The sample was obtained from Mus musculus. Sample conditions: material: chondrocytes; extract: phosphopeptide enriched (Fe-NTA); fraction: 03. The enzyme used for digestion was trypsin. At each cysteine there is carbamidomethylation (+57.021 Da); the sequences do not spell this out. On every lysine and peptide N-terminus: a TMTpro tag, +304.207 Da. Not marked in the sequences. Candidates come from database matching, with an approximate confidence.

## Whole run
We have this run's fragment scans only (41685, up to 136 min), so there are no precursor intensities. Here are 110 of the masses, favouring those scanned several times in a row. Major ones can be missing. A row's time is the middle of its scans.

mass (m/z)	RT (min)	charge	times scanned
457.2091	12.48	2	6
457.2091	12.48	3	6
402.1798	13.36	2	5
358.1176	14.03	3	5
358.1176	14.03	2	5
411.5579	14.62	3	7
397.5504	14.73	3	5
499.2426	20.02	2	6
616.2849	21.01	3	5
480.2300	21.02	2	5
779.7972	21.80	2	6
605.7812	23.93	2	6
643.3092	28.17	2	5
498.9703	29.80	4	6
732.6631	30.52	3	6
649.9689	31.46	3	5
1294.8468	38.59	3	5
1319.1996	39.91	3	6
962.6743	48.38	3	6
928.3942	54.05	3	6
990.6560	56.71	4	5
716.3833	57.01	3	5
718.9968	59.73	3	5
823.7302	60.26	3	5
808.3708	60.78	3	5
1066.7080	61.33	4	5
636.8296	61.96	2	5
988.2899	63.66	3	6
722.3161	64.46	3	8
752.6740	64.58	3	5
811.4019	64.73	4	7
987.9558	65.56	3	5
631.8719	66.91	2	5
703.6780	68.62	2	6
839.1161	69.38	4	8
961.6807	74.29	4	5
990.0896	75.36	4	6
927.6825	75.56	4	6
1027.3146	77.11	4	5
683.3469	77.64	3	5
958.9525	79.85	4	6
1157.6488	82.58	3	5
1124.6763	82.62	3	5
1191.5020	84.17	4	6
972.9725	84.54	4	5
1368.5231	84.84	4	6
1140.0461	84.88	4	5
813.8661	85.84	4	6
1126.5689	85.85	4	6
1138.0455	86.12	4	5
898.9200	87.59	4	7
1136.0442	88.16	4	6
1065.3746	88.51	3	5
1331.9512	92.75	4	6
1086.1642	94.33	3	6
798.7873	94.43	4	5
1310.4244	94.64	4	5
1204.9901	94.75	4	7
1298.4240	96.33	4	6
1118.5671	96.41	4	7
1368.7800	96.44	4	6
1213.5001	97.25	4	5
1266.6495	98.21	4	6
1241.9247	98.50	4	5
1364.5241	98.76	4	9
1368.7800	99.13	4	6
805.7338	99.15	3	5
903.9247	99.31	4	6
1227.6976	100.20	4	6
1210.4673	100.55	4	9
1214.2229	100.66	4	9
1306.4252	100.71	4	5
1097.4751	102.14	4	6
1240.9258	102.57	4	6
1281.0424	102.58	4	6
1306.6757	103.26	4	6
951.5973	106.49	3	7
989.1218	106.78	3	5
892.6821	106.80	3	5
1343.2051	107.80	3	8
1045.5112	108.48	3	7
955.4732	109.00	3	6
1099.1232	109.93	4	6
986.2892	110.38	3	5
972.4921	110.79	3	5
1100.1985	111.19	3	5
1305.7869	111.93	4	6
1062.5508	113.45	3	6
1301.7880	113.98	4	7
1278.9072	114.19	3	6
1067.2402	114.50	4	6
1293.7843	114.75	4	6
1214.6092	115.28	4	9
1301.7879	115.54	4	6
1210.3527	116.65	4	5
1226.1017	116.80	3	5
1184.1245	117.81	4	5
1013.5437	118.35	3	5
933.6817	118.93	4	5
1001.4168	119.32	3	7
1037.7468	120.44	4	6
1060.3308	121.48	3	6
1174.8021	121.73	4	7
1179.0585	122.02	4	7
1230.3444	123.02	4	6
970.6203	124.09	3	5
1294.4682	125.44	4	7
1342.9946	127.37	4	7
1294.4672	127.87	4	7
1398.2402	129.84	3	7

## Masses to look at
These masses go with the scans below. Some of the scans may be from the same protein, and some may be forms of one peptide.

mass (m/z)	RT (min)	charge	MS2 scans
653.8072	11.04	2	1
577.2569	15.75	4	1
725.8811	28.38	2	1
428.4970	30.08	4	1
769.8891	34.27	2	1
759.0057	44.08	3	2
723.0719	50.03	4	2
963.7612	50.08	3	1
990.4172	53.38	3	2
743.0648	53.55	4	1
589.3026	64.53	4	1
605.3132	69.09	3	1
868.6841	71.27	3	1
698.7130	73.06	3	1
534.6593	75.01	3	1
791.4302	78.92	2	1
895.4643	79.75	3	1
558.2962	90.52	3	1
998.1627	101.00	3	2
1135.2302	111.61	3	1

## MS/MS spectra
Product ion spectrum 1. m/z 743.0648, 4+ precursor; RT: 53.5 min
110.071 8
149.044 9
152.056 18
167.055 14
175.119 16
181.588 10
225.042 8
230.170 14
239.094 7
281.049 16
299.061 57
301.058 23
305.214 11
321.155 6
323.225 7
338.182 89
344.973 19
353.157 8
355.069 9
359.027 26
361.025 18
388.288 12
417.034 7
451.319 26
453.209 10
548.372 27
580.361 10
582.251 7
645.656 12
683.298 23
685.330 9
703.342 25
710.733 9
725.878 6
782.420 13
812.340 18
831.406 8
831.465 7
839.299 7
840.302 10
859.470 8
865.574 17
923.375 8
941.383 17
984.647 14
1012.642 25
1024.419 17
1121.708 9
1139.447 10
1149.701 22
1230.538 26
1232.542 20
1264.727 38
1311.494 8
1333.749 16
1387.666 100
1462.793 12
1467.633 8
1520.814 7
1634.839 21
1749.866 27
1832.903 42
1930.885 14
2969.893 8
Top candidate: QKFHDS(ph)EGDDT(ph)EETEDYR
Confidence in the match: almost certain
Fragment ions: Imm-H = 110.071, y1 = 175.119, whole tag = 305.214, y2-17 = 321.155, y2 = 338.182, y3 = 453.209, y4 = 582.251, y5 = 683.298, y6 = 812.340, b2 = 865.574, y7-18 = 923.375, y7 = 941.383, a3 = 984.647, b3 = 1012.642, y8-98 = 1024.419, a4 = 1121.708, y9-98 = 1139.447, b4 = 1149.701, b5 = 1264.727, y11-98 = 1311.494, b6-98 = 1333.749, b7-98 = 1462.793, b9-98 = 1634.839, b10-98 = 1749.866, b11-98 = 1930.885

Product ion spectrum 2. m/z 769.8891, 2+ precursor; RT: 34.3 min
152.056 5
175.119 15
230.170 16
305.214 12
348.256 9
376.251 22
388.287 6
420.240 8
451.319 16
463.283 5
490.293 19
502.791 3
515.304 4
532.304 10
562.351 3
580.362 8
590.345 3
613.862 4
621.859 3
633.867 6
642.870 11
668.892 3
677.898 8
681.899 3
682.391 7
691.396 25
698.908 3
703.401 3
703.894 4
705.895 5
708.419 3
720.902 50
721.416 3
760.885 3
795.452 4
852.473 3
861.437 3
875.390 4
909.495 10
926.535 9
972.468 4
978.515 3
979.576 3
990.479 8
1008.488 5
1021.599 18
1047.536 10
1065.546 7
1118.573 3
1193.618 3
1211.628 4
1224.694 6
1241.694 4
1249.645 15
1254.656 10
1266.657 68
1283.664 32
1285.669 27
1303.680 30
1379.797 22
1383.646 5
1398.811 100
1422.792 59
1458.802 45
Top candidate: ASS(ph)GGSQEK
Confidence in the match: almost certain
Fragment ions: whole tag = 305.214, a1 = 348.256, b1 = 376.251, y1 = 451.319, b2 = 463.283, b3-98 = 532.304, y2-18 = 562.351, y2 = 580.362, y3-17 = 691.396, y3 = 708.419, precursor-98^2 = 720.902, precursor-18^2 = 760.885, y4 = 795.452, y5 = 852.473, b7-98 = 861.437, y6 = 909.495, y7-98 = 978.515, b8-98 = 990.479, y8-98 = 1065.546

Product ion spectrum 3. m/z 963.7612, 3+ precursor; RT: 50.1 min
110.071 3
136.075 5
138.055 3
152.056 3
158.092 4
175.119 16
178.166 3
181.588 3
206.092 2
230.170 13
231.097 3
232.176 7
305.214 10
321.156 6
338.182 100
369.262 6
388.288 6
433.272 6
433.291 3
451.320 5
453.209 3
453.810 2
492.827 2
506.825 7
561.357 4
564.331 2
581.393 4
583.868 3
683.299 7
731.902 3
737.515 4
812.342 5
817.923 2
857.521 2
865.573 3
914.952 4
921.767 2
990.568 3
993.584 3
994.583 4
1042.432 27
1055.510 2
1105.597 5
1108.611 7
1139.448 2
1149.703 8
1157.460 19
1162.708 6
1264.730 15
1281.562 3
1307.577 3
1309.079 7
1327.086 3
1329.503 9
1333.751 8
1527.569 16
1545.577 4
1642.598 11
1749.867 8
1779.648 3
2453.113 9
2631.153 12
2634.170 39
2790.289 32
Relative to scan 1, the neutral mass is about 79.97 Da lighter. Shared peaks include scan 1's b2, b4, b5, y1, y2, y3, y5 and y6.
Top candidate: QKFHDS(ph)EGDDTEETEDYR
Confidence in the match: almost certain
Fragment ions: Imm-H = 110.071, Imm-Y = 136.075, y1-17 = 158.092, y1 = 175.119, int. TE = 231.097, whole tag = 305.214, y2-17 = 321.156, y2 = 338.182, b1 = 433.272, b2^2 = 433.291, y3 = 453.209, b3^2 = 506.825, y5 = 683.299, b7-98^2 = 731.902, y6 = 812.342, b9-98^2 = 817.923, b2 = 865.573, y8 = 1042.432, y9-18 = 1139.448, b4 = 1149.703, y9 = 1157.460, b5 = 1264.730, y11 = 1329.503, b6-98 = 1333.751, y13-98 = 1527.569, y14-98 = 1642.598, b10-98 = 1749.867, y15-98 = 1779.648

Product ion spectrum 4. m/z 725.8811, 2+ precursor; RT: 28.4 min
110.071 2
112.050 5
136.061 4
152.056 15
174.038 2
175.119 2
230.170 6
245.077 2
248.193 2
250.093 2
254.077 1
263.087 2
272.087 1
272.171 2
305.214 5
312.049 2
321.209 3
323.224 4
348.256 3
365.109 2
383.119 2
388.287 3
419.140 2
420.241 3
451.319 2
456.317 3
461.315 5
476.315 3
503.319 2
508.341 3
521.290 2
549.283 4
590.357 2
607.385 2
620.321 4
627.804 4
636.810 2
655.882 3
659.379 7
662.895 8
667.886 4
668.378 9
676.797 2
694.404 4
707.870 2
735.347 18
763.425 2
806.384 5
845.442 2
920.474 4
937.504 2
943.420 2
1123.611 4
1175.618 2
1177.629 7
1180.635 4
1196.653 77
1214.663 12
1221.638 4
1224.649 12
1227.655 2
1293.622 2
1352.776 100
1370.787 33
Top candidate: RES(ph)GEGK
Confidence in the match: highly likely
Fragment ions: whole tag = 305.214, y1 = 451.319, b1 = 461.315, y2 = 508.341, b2 = 590.357, b3-98 = 659.379, y4 = 694.404, y5-98 = 763.425, b5-98 = 845.442, b5 = 943.420

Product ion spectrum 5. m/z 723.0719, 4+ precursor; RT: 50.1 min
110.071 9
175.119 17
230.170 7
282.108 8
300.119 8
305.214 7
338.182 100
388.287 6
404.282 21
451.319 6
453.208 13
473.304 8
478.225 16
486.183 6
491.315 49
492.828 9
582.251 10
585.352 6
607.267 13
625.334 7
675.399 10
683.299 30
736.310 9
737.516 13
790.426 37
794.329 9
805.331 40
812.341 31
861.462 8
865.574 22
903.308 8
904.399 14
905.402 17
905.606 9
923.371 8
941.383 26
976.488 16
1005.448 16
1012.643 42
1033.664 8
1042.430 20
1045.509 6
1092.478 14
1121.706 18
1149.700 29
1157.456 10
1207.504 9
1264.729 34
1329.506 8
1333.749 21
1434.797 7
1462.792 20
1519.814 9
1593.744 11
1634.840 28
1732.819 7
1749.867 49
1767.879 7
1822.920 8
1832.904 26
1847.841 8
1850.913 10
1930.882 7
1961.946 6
The same neutral mass as scan 3, at another charge and at about the same time. Recurring here: that scan's y1, y2, y3, y5, y6, y8, y9 and y11.
Top candidate: QKFHDS(ph)EGDDTEETEDYR
Confidence in the match: almost certain
Fragment ions: Imm-H = 110.071, y1 = 175.119, whole tag = 305.214, y2 = 338.182, y3 = 453.208, y4 = 582.251, y5 = 683.299, y6-18 = 794.329, y6 = 812.341, b2 = 865.574, y7-18 = 923.371, y7 = 941.383, b3 = 1012.643, y8 = 1042.430, a4 = 1121.706, b4 = 1149.700, y9 = 1157.456, b5 = 1264.729, y11 = 1329.506, b6-98 = 1333.749, b7-98 = 1462.792, b8-98 = 1519.814, b9-98 = 1634.840, b9 = 1732.819, b10-98 = 1749.867, b10 = 1847.841, b11-98 = 1850.913, b11-18 = 1930.882

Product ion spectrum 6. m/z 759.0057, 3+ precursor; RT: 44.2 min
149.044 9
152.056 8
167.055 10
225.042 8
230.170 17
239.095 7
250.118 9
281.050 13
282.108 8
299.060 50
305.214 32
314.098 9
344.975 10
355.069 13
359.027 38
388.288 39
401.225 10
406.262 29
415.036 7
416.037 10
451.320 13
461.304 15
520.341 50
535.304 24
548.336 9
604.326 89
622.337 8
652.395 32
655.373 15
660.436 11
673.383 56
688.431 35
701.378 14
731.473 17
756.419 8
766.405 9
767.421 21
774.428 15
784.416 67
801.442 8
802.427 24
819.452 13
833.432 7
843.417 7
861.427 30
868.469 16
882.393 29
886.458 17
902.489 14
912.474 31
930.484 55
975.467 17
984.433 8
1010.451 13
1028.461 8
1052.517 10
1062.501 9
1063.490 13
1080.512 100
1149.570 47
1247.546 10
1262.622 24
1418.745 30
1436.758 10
Top candidate: TES(ph)PTQPS(ph)DTDKNS
Confidence in the match: more likely than not
Alternative assignments: TESPT(ph)QPS(ph)DTDKNS - less likely
The doubt is over which residue is modified.
Fragment ions for the leading candidate: whole tag = 305.214, b1 = 406.262, b2 = 535.304, b3-98 = 604.326, y3 = 652.395, b4-98 = 701.378, y4 = 767.421, b5-98 = 802.427, y5 = 868.469, b5-18 = 882.393, b6-98 = 930.484, b6-18 = 1010.451, b6 = 1028.461, y7-98 = 1052.517, y8-98 = 1149.570, y8 = 1247.546

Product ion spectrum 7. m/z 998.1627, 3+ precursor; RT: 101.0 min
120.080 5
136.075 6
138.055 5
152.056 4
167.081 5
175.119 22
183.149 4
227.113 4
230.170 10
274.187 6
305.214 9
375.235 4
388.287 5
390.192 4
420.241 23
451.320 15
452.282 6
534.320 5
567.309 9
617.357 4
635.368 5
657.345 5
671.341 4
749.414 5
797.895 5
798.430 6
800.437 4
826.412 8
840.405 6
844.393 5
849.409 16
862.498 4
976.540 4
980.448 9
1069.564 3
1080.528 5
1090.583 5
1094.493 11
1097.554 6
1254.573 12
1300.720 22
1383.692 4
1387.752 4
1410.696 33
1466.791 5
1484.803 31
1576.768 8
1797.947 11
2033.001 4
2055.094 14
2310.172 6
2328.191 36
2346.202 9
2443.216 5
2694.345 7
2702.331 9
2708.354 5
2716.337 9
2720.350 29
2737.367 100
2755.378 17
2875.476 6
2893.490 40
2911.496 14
Top candidate: FDGSETRPFS(ph)PSPLNNISSTVTVR
Confidence in the match: almost certain
Fragment ions: Imm-F = 120.080, y1 = 175.119, y2 = 274.187, whole tag = 305.214, y3 = 375.235, b1 = 452.282, b2 = 567.309, b9^2 = 671.341, y7 = 749.414, b12-98^2 = 797.895, y15^2 = 826.412, b5 = 840.405, y8 = 862.498, y9 = 976.540, a7 = 1069.564, b7-17 = 1080.528, y10 = 1090.583, b7 = 1097.554, y12 = 1300.720, y13 = 1387.752, b10-98 = 1410.696, y14-18 = 1466.791, y14 = 1484.803, y17-98 = 1797.947, b16-98 = 2033.001, y19-98 = 2055.094, y22-98 = 2328.191, y23-98 = 2443.216

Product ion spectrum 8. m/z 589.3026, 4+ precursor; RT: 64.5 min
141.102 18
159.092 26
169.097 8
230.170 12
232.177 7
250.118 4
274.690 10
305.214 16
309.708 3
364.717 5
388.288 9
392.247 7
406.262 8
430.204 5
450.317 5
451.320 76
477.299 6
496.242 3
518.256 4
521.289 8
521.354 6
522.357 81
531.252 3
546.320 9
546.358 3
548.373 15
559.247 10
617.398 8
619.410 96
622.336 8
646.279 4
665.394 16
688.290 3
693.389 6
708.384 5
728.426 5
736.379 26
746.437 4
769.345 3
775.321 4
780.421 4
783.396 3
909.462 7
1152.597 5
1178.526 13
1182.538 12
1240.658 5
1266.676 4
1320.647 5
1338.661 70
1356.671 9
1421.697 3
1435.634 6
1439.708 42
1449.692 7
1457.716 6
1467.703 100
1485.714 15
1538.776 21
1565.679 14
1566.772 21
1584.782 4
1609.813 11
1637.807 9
Top candidate: TAS(ph)FSESRADEVAPAK
Confidence in the match: more likely than not
Alternative assignments: TASFS(ph)ESRADEVAPAK - less likely
The doubt is over which residue is modified.
Fragment ions for the leading candidate: int. AP-28 = 141.102, int. AP = 169.097, whole tag = 305.214, b1 = 406.262, int. SRAD = 430.204, y1 = 451.320, b2 = 477.299, y2 = 522.357, b3-98 = 546.320, y3 = 619.410, b4-98 = 693.389, b5-98 = 780.421, b6-98 = 909.462, b8-98 = 1152.597, b10-98 = 1338.661, b11-98 = 1467.703, b11 = 1565.679, b12-98 = 1566.772, b13-98 = 1637.807

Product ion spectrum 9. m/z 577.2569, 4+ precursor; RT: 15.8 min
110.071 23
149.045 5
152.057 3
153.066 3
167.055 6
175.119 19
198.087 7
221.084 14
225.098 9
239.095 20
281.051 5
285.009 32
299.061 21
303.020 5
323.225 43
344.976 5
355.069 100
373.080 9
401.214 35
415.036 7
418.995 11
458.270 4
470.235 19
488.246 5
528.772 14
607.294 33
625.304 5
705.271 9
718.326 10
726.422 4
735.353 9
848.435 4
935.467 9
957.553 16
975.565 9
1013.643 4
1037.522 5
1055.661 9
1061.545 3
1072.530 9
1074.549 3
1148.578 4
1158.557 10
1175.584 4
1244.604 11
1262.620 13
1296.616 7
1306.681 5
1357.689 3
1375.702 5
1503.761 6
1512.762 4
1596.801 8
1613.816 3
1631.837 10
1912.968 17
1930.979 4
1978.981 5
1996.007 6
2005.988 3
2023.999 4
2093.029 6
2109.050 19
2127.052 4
Top candidate: NT(ph)PSQHSHSIQHS(ph)PER
Confidence in the match: more likely than not
Alternative assignments: NTPS(ph)QHSHSIQHS(ph)PER - less likely; NTPSQHS(ph)HSIQHS(ph)PER - less likely
The doubt is over which residue is modified.
Fragment ions for the leading candidate: Imm-H = 110.071, y1 = 175.119, y3 = 401.214, y4-98 = 470.235, y5-98 = 607.294, y5 = 705.271, y6-98 = 735.353, y7-98 = 848.435, y8-98 = 935.467, y9-98 = 1072.530, b8-98 = 1175.584, b9-98 = 1262.620, y11-98 = 1296.616, b10-98 = 1375.702, b11-98 = 1503.761

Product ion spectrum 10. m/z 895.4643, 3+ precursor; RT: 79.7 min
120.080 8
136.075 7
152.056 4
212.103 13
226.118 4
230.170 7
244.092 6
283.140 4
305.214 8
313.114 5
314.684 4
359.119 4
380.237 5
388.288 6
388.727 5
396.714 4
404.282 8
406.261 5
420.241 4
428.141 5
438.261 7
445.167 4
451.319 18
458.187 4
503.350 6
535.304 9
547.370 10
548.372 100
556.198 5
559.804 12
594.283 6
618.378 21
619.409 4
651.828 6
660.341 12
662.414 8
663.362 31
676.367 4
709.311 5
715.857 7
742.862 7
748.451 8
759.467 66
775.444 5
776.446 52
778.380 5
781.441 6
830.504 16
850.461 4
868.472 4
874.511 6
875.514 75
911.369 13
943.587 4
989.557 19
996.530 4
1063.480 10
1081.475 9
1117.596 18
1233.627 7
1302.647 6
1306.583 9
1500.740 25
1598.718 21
Top candidate: TEQIVNEDS(ph)QAAALAPNPK
Confidence in the match: almost certain
Fragment ions: int. PN = 212.103, int. NE = 244.092, int. APN = 283.140, whole tag = 305.214, int. NED = 359.119, y4^2 = 380.237, b1 = 406.261, y1 = 451.319, int. VNED = 458.187, b2 = 535.304, y2 = 548.372, y3 = 662.414, b3 = 663.362, a4 = 748.451, y4 = 759.467, b4 = 776.446, y5 = 830.504, b5 = 875.514, y6 = 943.587, b6 = 989.557, b8 = 1233.627, b9-98 = 1302.647

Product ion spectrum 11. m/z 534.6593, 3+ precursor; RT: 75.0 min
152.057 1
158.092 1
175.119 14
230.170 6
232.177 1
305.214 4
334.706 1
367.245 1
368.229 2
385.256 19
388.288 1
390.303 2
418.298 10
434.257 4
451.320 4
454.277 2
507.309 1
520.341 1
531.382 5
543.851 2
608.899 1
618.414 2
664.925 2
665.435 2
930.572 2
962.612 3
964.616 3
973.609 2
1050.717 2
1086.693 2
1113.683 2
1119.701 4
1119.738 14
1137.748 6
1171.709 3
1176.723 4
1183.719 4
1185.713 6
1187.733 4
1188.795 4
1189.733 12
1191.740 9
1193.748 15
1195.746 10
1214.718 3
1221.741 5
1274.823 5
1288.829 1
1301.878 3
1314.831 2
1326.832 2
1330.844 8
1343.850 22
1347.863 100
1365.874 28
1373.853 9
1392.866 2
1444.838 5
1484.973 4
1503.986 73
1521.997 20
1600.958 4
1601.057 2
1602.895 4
Top candidate: IISKS(ph)PLR
Confidence in the match: almost certain
Fragment ions: y1-17 = 158.092, y1 = 175.119, whole tag = 305.214, y3-18 = 367.245, y3-17 = 368.229, y3 = 385.256, a1 = 390.303, b1 = 418.298, y4-98 = 454.277, b2 = 531.382, y7-98^2 = 543.851, b6-98^2 = 608.899, b3 = 618.414, b7-98^2 = 665.435, y6-98 = 973.609, b4 = 1050.717, y7-98 = 1086.693, b5-98 = 1119.738

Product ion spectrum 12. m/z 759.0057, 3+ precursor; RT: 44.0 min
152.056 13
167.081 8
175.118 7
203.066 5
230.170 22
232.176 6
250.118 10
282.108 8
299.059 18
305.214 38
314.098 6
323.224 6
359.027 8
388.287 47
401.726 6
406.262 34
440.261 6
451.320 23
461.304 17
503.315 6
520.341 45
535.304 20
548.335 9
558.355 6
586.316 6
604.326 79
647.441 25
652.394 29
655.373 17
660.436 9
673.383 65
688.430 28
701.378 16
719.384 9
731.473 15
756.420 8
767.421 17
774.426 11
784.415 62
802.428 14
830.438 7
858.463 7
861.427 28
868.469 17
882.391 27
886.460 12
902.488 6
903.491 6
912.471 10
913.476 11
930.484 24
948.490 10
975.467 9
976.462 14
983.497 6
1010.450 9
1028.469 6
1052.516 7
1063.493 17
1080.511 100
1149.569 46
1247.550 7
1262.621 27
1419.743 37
Top candidate: TES(ph)PTQPS(ph)DTDKNS
Confidence in the match: highly likely
Fragment ions: y2-17 = 203.066, whole tag = 305.214, b1 = 406.262, b2 = 535.304, b3-98 = 604.326, y3 = 652.394, b4-98 = 701.378, y4 = 767.421, b5-98 = 802.428, y5 = 868.469, b5-18 = 882.391, b6-98 = 930.484, y6 = 983.497, b6-18 = 1010.450, b6 = 1028.469, y7-98 = 1052.516, y8-98 = 1149.569, y8 = 1247.550

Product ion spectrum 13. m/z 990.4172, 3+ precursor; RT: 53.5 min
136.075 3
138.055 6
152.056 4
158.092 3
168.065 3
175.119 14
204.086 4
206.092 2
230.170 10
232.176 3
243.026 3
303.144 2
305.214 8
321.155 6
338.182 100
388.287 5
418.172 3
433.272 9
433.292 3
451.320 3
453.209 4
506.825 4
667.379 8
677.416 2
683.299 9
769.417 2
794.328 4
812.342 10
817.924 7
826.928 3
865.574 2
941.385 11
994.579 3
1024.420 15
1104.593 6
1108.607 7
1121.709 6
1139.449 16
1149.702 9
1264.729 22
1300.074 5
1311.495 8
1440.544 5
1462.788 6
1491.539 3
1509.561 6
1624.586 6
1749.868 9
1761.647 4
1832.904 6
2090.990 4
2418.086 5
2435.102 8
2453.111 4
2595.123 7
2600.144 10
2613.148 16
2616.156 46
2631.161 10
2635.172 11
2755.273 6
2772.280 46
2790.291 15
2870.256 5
Same neutral mass as scan 1, in a different charge state and at about the same time. Shared peaks include that scan's b4, b5, y1, y2, y3, y5, y6 and y7.
Top candidate: QKFHDS(ph)EGDDT(ph)EETEDYR
Confidence in the match: almost certain
Fragment ions: Imm-Y = 136.075, y1-17 = 158.092, y1 = 175.119, whole tag = 305.214, y2-17 = 321.155, y2 = 338.182, b1 = 433.272, b2^2 = 433.292, y3 = 453.209, b3^2 = 506.825, b6-98^2 = 667.379, y5 = 683.299, y6-18 = 794.328, y6 = 812.342, b9-98^2 = 817.924, b2 = 865.574, y7 = 941.385, y8-98 = 1024.420, a4 = 1121.709, y9-98 = 1139.449, b4 = 1149.702, b5 = 1264.729, y11-98 = 1311.495, y12-98 = 1440.544, b7-98 = 1462.788, b10-98 = 1749.868

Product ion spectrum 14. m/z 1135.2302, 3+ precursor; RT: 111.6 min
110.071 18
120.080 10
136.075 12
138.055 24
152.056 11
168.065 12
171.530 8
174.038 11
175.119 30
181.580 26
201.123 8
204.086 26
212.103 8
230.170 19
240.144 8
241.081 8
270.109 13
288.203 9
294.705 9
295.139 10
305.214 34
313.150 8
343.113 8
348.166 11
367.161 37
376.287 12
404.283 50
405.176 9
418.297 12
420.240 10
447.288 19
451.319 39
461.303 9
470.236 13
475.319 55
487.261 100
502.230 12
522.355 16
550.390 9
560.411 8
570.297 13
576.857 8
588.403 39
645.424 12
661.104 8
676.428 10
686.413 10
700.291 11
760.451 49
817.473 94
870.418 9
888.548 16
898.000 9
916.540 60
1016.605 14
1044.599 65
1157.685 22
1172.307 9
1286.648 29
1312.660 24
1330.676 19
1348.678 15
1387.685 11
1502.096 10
Top candidate: VALGDGVQLPPGDYSTTPGGTLFSTT(ph)PGGTR
Confidence in the match: about even
Alternative assignments: VALGDGVQLPPGDYSTT(ph)PGGTLFSTTPGGTR - less likely; VALGDGVQLPPGDYSTTPGGTLFS(ph)TTPGGTR - less likely
The doubt is over which residue is modified.
Fragment ions for the leading candidate: Imm-F = 120.080, Imm-Y = 136.075, y1 = 175.119, int. PGG = 212.103, int. PGD = 270.109, whole tag = 305.214, int. TPGG = 313.150, int. PPGD = 367.161, a1 = 376.287, b1 = 404.283, y5-17 = 470.236, b2 = 475.319, y5 = 487.261, a3 = 560.411, y6-98 = 570.297, b3 = 588.403, b4 = 645.424, b5 = 760.451, b6 = 817.473, a7 = 888.548, b7 = 916.540, a8 = 1016.605, b8 = 1044.599, b9 = 1157.685, y14-98 = 1330.676

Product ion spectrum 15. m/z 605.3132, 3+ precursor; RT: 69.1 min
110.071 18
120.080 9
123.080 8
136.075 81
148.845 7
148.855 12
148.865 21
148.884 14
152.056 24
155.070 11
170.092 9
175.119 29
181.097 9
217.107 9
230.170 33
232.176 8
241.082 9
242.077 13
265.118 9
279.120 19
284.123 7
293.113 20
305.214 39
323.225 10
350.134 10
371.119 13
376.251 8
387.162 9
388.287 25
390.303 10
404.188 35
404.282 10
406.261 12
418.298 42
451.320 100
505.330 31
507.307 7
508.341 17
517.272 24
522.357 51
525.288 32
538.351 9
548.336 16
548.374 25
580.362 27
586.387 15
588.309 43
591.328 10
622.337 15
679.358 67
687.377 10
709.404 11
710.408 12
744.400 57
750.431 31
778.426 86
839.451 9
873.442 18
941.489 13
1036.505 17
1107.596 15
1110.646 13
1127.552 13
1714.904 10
Top candidate: TTDGVYEGVAIGGDR
Confidence in the match: almost certain
Fragment ions: Imm-Y = 136.075, y1 = 175.119, whole tag = 305.214, int. YEG = 350.134, y4-17 = 387.162, y4 = 404.188, b1 = 406.261, b2 = 507.307, y5 = 517.272, y6 = 588.309, b3 = 622.337, b4 = 679.358, y7 = 687.377, y8 = 744.400, a5 = 750.431, b5 = 778.426, y9 = 873.442, b6 = 941.489, y10 = 1036.505, b8 = 1127.552

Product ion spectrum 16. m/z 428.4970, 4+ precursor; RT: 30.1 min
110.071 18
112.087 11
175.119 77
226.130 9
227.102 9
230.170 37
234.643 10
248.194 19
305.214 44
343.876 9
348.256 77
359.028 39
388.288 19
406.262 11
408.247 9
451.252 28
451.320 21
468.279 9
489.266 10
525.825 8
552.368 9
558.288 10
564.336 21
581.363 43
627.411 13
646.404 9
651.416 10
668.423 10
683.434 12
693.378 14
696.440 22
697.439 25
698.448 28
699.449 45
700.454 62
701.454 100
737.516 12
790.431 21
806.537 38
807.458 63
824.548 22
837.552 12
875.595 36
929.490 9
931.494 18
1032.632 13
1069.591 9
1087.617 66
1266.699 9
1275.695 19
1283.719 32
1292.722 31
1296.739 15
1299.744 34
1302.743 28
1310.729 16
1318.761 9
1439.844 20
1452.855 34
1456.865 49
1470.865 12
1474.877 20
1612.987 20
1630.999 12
Top candidate: KS(ph)PEIHRR
Confidence in the match: almost certain
Fragment ions: Imm-H = 110.071, Imm-R-17 = 112.087, y1 = 175.119, y3-17^2 = 226.130, y3^2 = 234.643, whole tag = 305.214, y3-17 = 451.252, y3 = 468.279, y4-17 = 564.336, y4 = 581.363, y5-17 = 693.378, b1 = 737.516, y6-17 = 790.431, b2-98 = 806.537, y6 = 807.458, b4-98 = 1032.632

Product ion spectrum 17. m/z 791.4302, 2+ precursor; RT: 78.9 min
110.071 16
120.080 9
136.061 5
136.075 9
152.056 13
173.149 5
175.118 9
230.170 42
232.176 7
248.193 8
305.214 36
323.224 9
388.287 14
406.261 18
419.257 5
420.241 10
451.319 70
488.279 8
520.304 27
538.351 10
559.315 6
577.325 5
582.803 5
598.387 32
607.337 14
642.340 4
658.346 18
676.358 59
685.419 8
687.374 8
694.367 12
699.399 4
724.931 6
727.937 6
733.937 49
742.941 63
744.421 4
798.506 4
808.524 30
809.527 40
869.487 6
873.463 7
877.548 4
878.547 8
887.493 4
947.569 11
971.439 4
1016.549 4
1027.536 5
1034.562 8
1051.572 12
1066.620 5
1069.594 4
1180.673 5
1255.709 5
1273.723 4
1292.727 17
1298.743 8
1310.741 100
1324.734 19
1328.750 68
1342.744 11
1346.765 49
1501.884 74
Top candidate: TNSS(ph)PLFK
Confidence in the match: almost certain
Fragment ions: Imm-F = 120.080, whole tag = 305.214, b1 = 406.261, y1 = 451.319, b2 = 520.304, y2 = 598.387, b3 = 607.337, b4-98 = 676.358, y4 = 808.524, y5-98 = 877.548

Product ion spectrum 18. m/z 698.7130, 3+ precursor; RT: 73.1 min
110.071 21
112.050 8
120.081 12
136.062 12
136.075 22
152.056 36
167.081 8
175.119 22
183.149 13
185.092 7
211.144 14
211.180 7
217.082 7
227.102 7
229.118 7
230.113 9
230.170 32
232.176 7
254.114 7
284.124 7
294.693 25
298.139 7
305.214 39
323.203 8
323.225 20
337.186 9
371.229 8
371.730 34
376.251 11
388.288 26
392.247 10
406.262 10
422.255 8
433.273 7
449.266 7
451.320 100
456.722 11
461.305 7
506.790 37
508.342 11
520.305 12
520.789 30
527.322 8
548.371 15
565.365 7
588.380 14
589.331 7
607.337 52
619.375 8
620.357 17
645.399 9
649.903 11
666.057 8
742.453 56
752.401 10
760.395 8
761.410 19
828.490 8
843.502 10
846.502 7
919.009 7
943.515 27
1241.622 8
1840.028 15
Top candidate: GSASPGLS(ph)PLTPGHK
Confidence in the match: almost certain
Fragment ions: Imm-H = 110.071, int. SP-18 = 167.081, int. PL-28 = 183.149, int. SP = 185.092, int. PL = 211.144, y2^2 = 294.693, whole tag = 305.214, y3^2 = 323.203, y4^2 = 371.730, y5^2 = 422.255, b2 = 449.266, y1 = 451.320, b3 = 520.305, y7^2 = 527.322, y2 = 588.380, b4-18 = 589.331, b4 = 607.337, y3 = 645.399, precursor-98^3 = 666.057, y4 = 742.453, b6 = 761.410, y5 = 843.502, b8-98 = 943.515

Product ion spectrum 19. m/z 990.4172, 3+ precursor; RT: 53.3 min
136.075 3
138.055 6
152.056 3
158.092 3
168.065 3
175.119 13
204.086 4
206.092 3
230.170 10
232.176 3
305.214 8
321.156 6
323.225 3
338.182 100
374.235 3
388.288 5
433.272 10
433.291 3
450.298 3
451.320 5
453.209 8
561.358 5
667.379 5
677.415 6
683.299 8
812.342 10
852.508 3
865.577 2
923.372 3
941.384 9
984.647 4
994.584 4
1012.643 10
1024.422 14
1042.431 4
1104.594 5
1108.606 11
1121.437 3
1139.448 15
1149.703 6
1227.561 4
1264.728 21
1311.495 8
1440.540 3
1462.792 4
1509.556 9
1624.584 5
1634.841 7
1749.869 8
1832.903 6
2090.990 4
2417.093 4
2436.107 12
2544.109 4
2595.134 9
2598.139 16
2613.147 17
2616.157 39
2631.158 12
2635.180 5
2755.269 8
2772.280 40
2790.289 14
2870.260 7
Same precursor as scan 13 and at about the same time. Recurring here: scan 13's b4, b5, y1, y2, y3, y5, y6 and y7.
Top candidate: QKFHDS(ph)EGDDT(ph)EETEDYR
Confidence in the match: almost certain
Fragment ions: Imm-Y = 136.075, y1-17 = 158.092, y1 = 175.119, whole tag = 305.214, y2-17 = 321.156, y2 = 338.182, b1 = 433.272, b2^2 = 433.291, y3 = 453.209, b6-98^2 = 667.379, y5 = 683.299, y6 = 812.342, b2 = 865.577, y7-18 = 923.372, y7 = 941.384, a3 = 984.647, b3 = 1012.643, y8-98 = 1024.422, y9-98 = 1139.448, b4 = 1149.703, b5 = 1264.728, y11-98 = 1311.495, y12-98 = 1440.540, b7-98 = 1462.792, b9-98 = 1634.841, b10-98 = 1749.869

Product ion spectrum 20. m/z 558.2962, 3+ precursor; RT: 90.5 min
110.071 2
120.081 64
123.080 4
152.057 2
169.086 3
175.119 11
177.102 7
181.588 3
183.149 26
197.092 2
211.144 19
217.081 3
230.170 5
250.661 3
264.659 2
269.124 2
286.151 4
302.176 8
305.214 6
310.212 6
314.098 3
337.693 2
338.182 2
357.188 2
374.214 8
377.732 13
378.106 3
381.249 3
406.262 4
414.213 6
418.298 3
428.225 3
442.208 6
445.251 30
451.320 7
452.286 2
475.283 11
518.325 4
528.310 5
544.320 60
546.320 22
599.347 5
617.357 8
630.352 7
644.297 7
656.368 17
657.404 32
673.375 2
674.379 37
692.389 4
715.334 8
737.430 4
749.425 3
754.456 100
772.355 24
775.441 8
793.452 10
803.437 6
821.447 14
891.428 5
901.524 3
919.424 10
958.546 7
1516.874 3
Top candidate: TS(ph)AAGFPLVAAQR
Confidence in the match: almost certain
Fragment ions: Imm-F = 120.081, y1 = 175.119, int. PL-28 = 183.149, int. PL = 211.144, y2-17 = 286.151, whole tag = 305.214, int. PLV = 310.212, y3-17 = 357.188, y3 = 374.214, y7^2 = 377.732, int. PLVA = 381.249, b1 = 406.262, y4-17 = 428.225, y4 = 445.251, int. PLVAA = 452.286, b2-98 = 475.283, y5 = 544.320, b3-98 = 546.320, b4-98 = 617.357, b3 = 644.297, y6 = 657.404, b5-98 = 674.379, b4 = 715.334, y7-17 = 737.430, y7 = 754.456, b5 = 772.355, b6-98 = 821.447, a6 = 891.428, y8 = 901.524, b6 = 919.424, y9 = 958.546

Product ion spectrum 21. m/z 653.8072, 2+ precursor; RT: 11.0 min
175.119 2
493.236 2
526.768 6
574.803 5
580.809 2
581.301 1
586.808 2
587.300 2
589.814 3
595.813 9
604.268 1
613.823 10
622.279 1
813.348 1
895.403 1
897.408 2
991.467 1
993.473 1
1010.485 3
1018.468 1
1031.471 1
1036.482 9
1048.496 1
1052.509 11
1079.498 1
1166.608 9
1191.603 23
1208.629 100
Top candidate: GS(ph)RESSGSR
Confidence in the match: highly likely
Fragment ions: y1 = 175.119, y5 = 493.236, y6-18 = 604.268, y6 = 622.279

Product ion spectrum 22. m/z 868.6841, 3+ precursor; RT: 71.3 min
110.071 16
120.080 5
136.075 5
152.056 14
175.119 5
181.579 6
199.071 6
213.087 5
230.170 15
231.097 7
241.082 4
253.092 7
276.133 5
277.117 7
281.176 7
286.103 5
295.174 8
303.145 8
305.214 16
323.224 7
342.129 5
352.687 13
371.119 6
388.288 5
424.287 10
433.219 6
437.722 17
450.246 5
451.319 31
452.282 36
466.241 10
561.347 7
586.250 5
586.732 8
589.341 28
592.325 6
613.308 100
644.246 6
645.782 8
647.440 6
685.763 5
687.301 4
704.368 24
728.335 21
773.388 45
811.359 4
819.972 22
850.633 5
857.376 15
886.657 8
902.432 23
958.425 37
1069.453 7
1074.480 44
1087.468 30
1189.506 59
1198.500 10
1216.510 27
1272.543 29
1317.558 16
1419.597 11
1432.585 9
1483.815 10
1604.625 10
Top candidate: FHDS(ph)EGDDTEETEDYRQF
Confidence in the match: almost certain
Fragment ions: Imm-H = 110.071, Imm-F = 120.080, Imm-Y = 136.075, int. TE-18 = 213.087, int. TE = 231.097, int. HD = 253.092, y2-18 = 276.133, y2-17 = 277.117, b2^2 = 295.174, whole tag = 305.214, b3^2 = 352.687, a1 = 424.287, y3-17 = 433.219, y3 = 450.246, b1 = 452.282, a2 = 561.347, b7^2 = 586.732, b2 = 589.341, y4 = 613.308, b8^2 = 644.246, b9-98^2 = 645.782, b9-18^2 = 685.763, b3 = 704.368, y5 = 728.335, b4-98 = 773.388, y6 = 857.376, b5-98 = 902.432, y7 = 958.425, y8-18 = 1069.453, b7-98 = 1074.480, y8 = 1087.468, b8-98 = 1189.506, y9-18 = 1198.500, y9 = 1216.510, y10 = 1317.558, b10-98 = 1419.597, y11 = 1432.585, y13 = 1604.625

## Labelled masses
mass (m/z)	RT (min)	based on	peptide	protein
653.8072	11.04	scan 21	GS(ph)RESSGSR	Bclaf1
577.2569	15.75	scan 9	NT(ph)PSQHSHSIQHS(ph)PER (site uncertain)	Bclaf1
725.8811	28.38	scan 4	RES(ph)GEGK	Phf3
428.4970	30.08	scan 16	KS(ph)PEIHRR	Bclaf1 (or a close relative)
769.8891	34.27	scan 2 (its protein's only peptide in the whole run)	ASS(ph)GGSQEK	Rsbn1 (rests on one peptide)
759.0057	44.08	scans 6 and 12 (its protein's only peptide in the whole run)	TES(ph)PTQPS(ph)DTDKNS	Utp15 (rests on one peptide)
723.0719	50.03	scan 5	QKFHDS(ph)EGDDTEETEDYR	Bclaf1
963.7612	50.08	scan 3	QKFHDS(ph)EGDDTEETEDYR	Bclaf1
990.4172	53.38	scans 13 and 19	QKFHDS(ph)EGDDT(ph)EETEDYR	Bclaf1
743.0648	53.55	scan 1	QKFHDS(ph)EGDDT(ph)EETEDYR	Bclaf1
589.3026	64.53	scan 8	TAS(ph)FSESRADEVAPAK (site uncertain)	Acly
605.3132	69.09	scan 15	TTDGVYEGVAIGGDR	Acly
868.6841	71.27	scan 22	FHDS(ph)EGDDTEETEDYRQF	Bclaf1
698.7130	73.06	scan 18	GSASPGLS(ph)PLTPGHK	Rif1
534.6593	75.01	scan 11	IISKS(ph)PLR	Rif1
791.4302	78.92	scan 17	TNSS(ph)PLFK	Phf3
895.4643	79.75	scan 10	TEQIVNEDS(ph)QAAALAPNPK	Rif1
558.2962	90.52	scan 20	TS(ph)AAGFPLVAAQR	Zc3hav1
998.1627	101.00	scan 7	FDGSETRPFS(ph)PSPLNNISSTVTVR	Rif1
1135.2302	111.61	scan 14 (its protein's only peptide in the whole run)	VALGDGVQLPPGDYSTTPGGTLFSTT(ph)PGGTR (uncertain)	Eif4ebp1, if the peptide is right (rests on one peptide)

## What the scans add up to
- Scans 1, 3, 5, 9, 13, 16, 19, 21 and 22: 5 peptides of Bcl-2-associated transcription factor 1 (Bclaf1, Q8K019). These scans cover residues 255-270, 390-409, 645-652 and 711-719 of its 919 residues. 1 of the peptides could also come from a close relative.
- Scans 4 and 17: 2 peptides of PHD finger protein 3 (Phf3, B2RQG2). These scans cover residues 279-286 and 811-817 of its 2025 residues.
- Scans 7, 10, 11 and 18: 4 peptides of Telomere-associated protein RIF1 (Rif1, Q6PR54). These scans cover residues 384-398, 1222-1245, 1379-1397 and 1435-1442 of its 2419 residues.
- Scans 8 and 15: 2 peptides of ATP-citrate synthase (Acly, Q91V92). These scans cover residues 453-468 and 667-681 of its 1091 residues.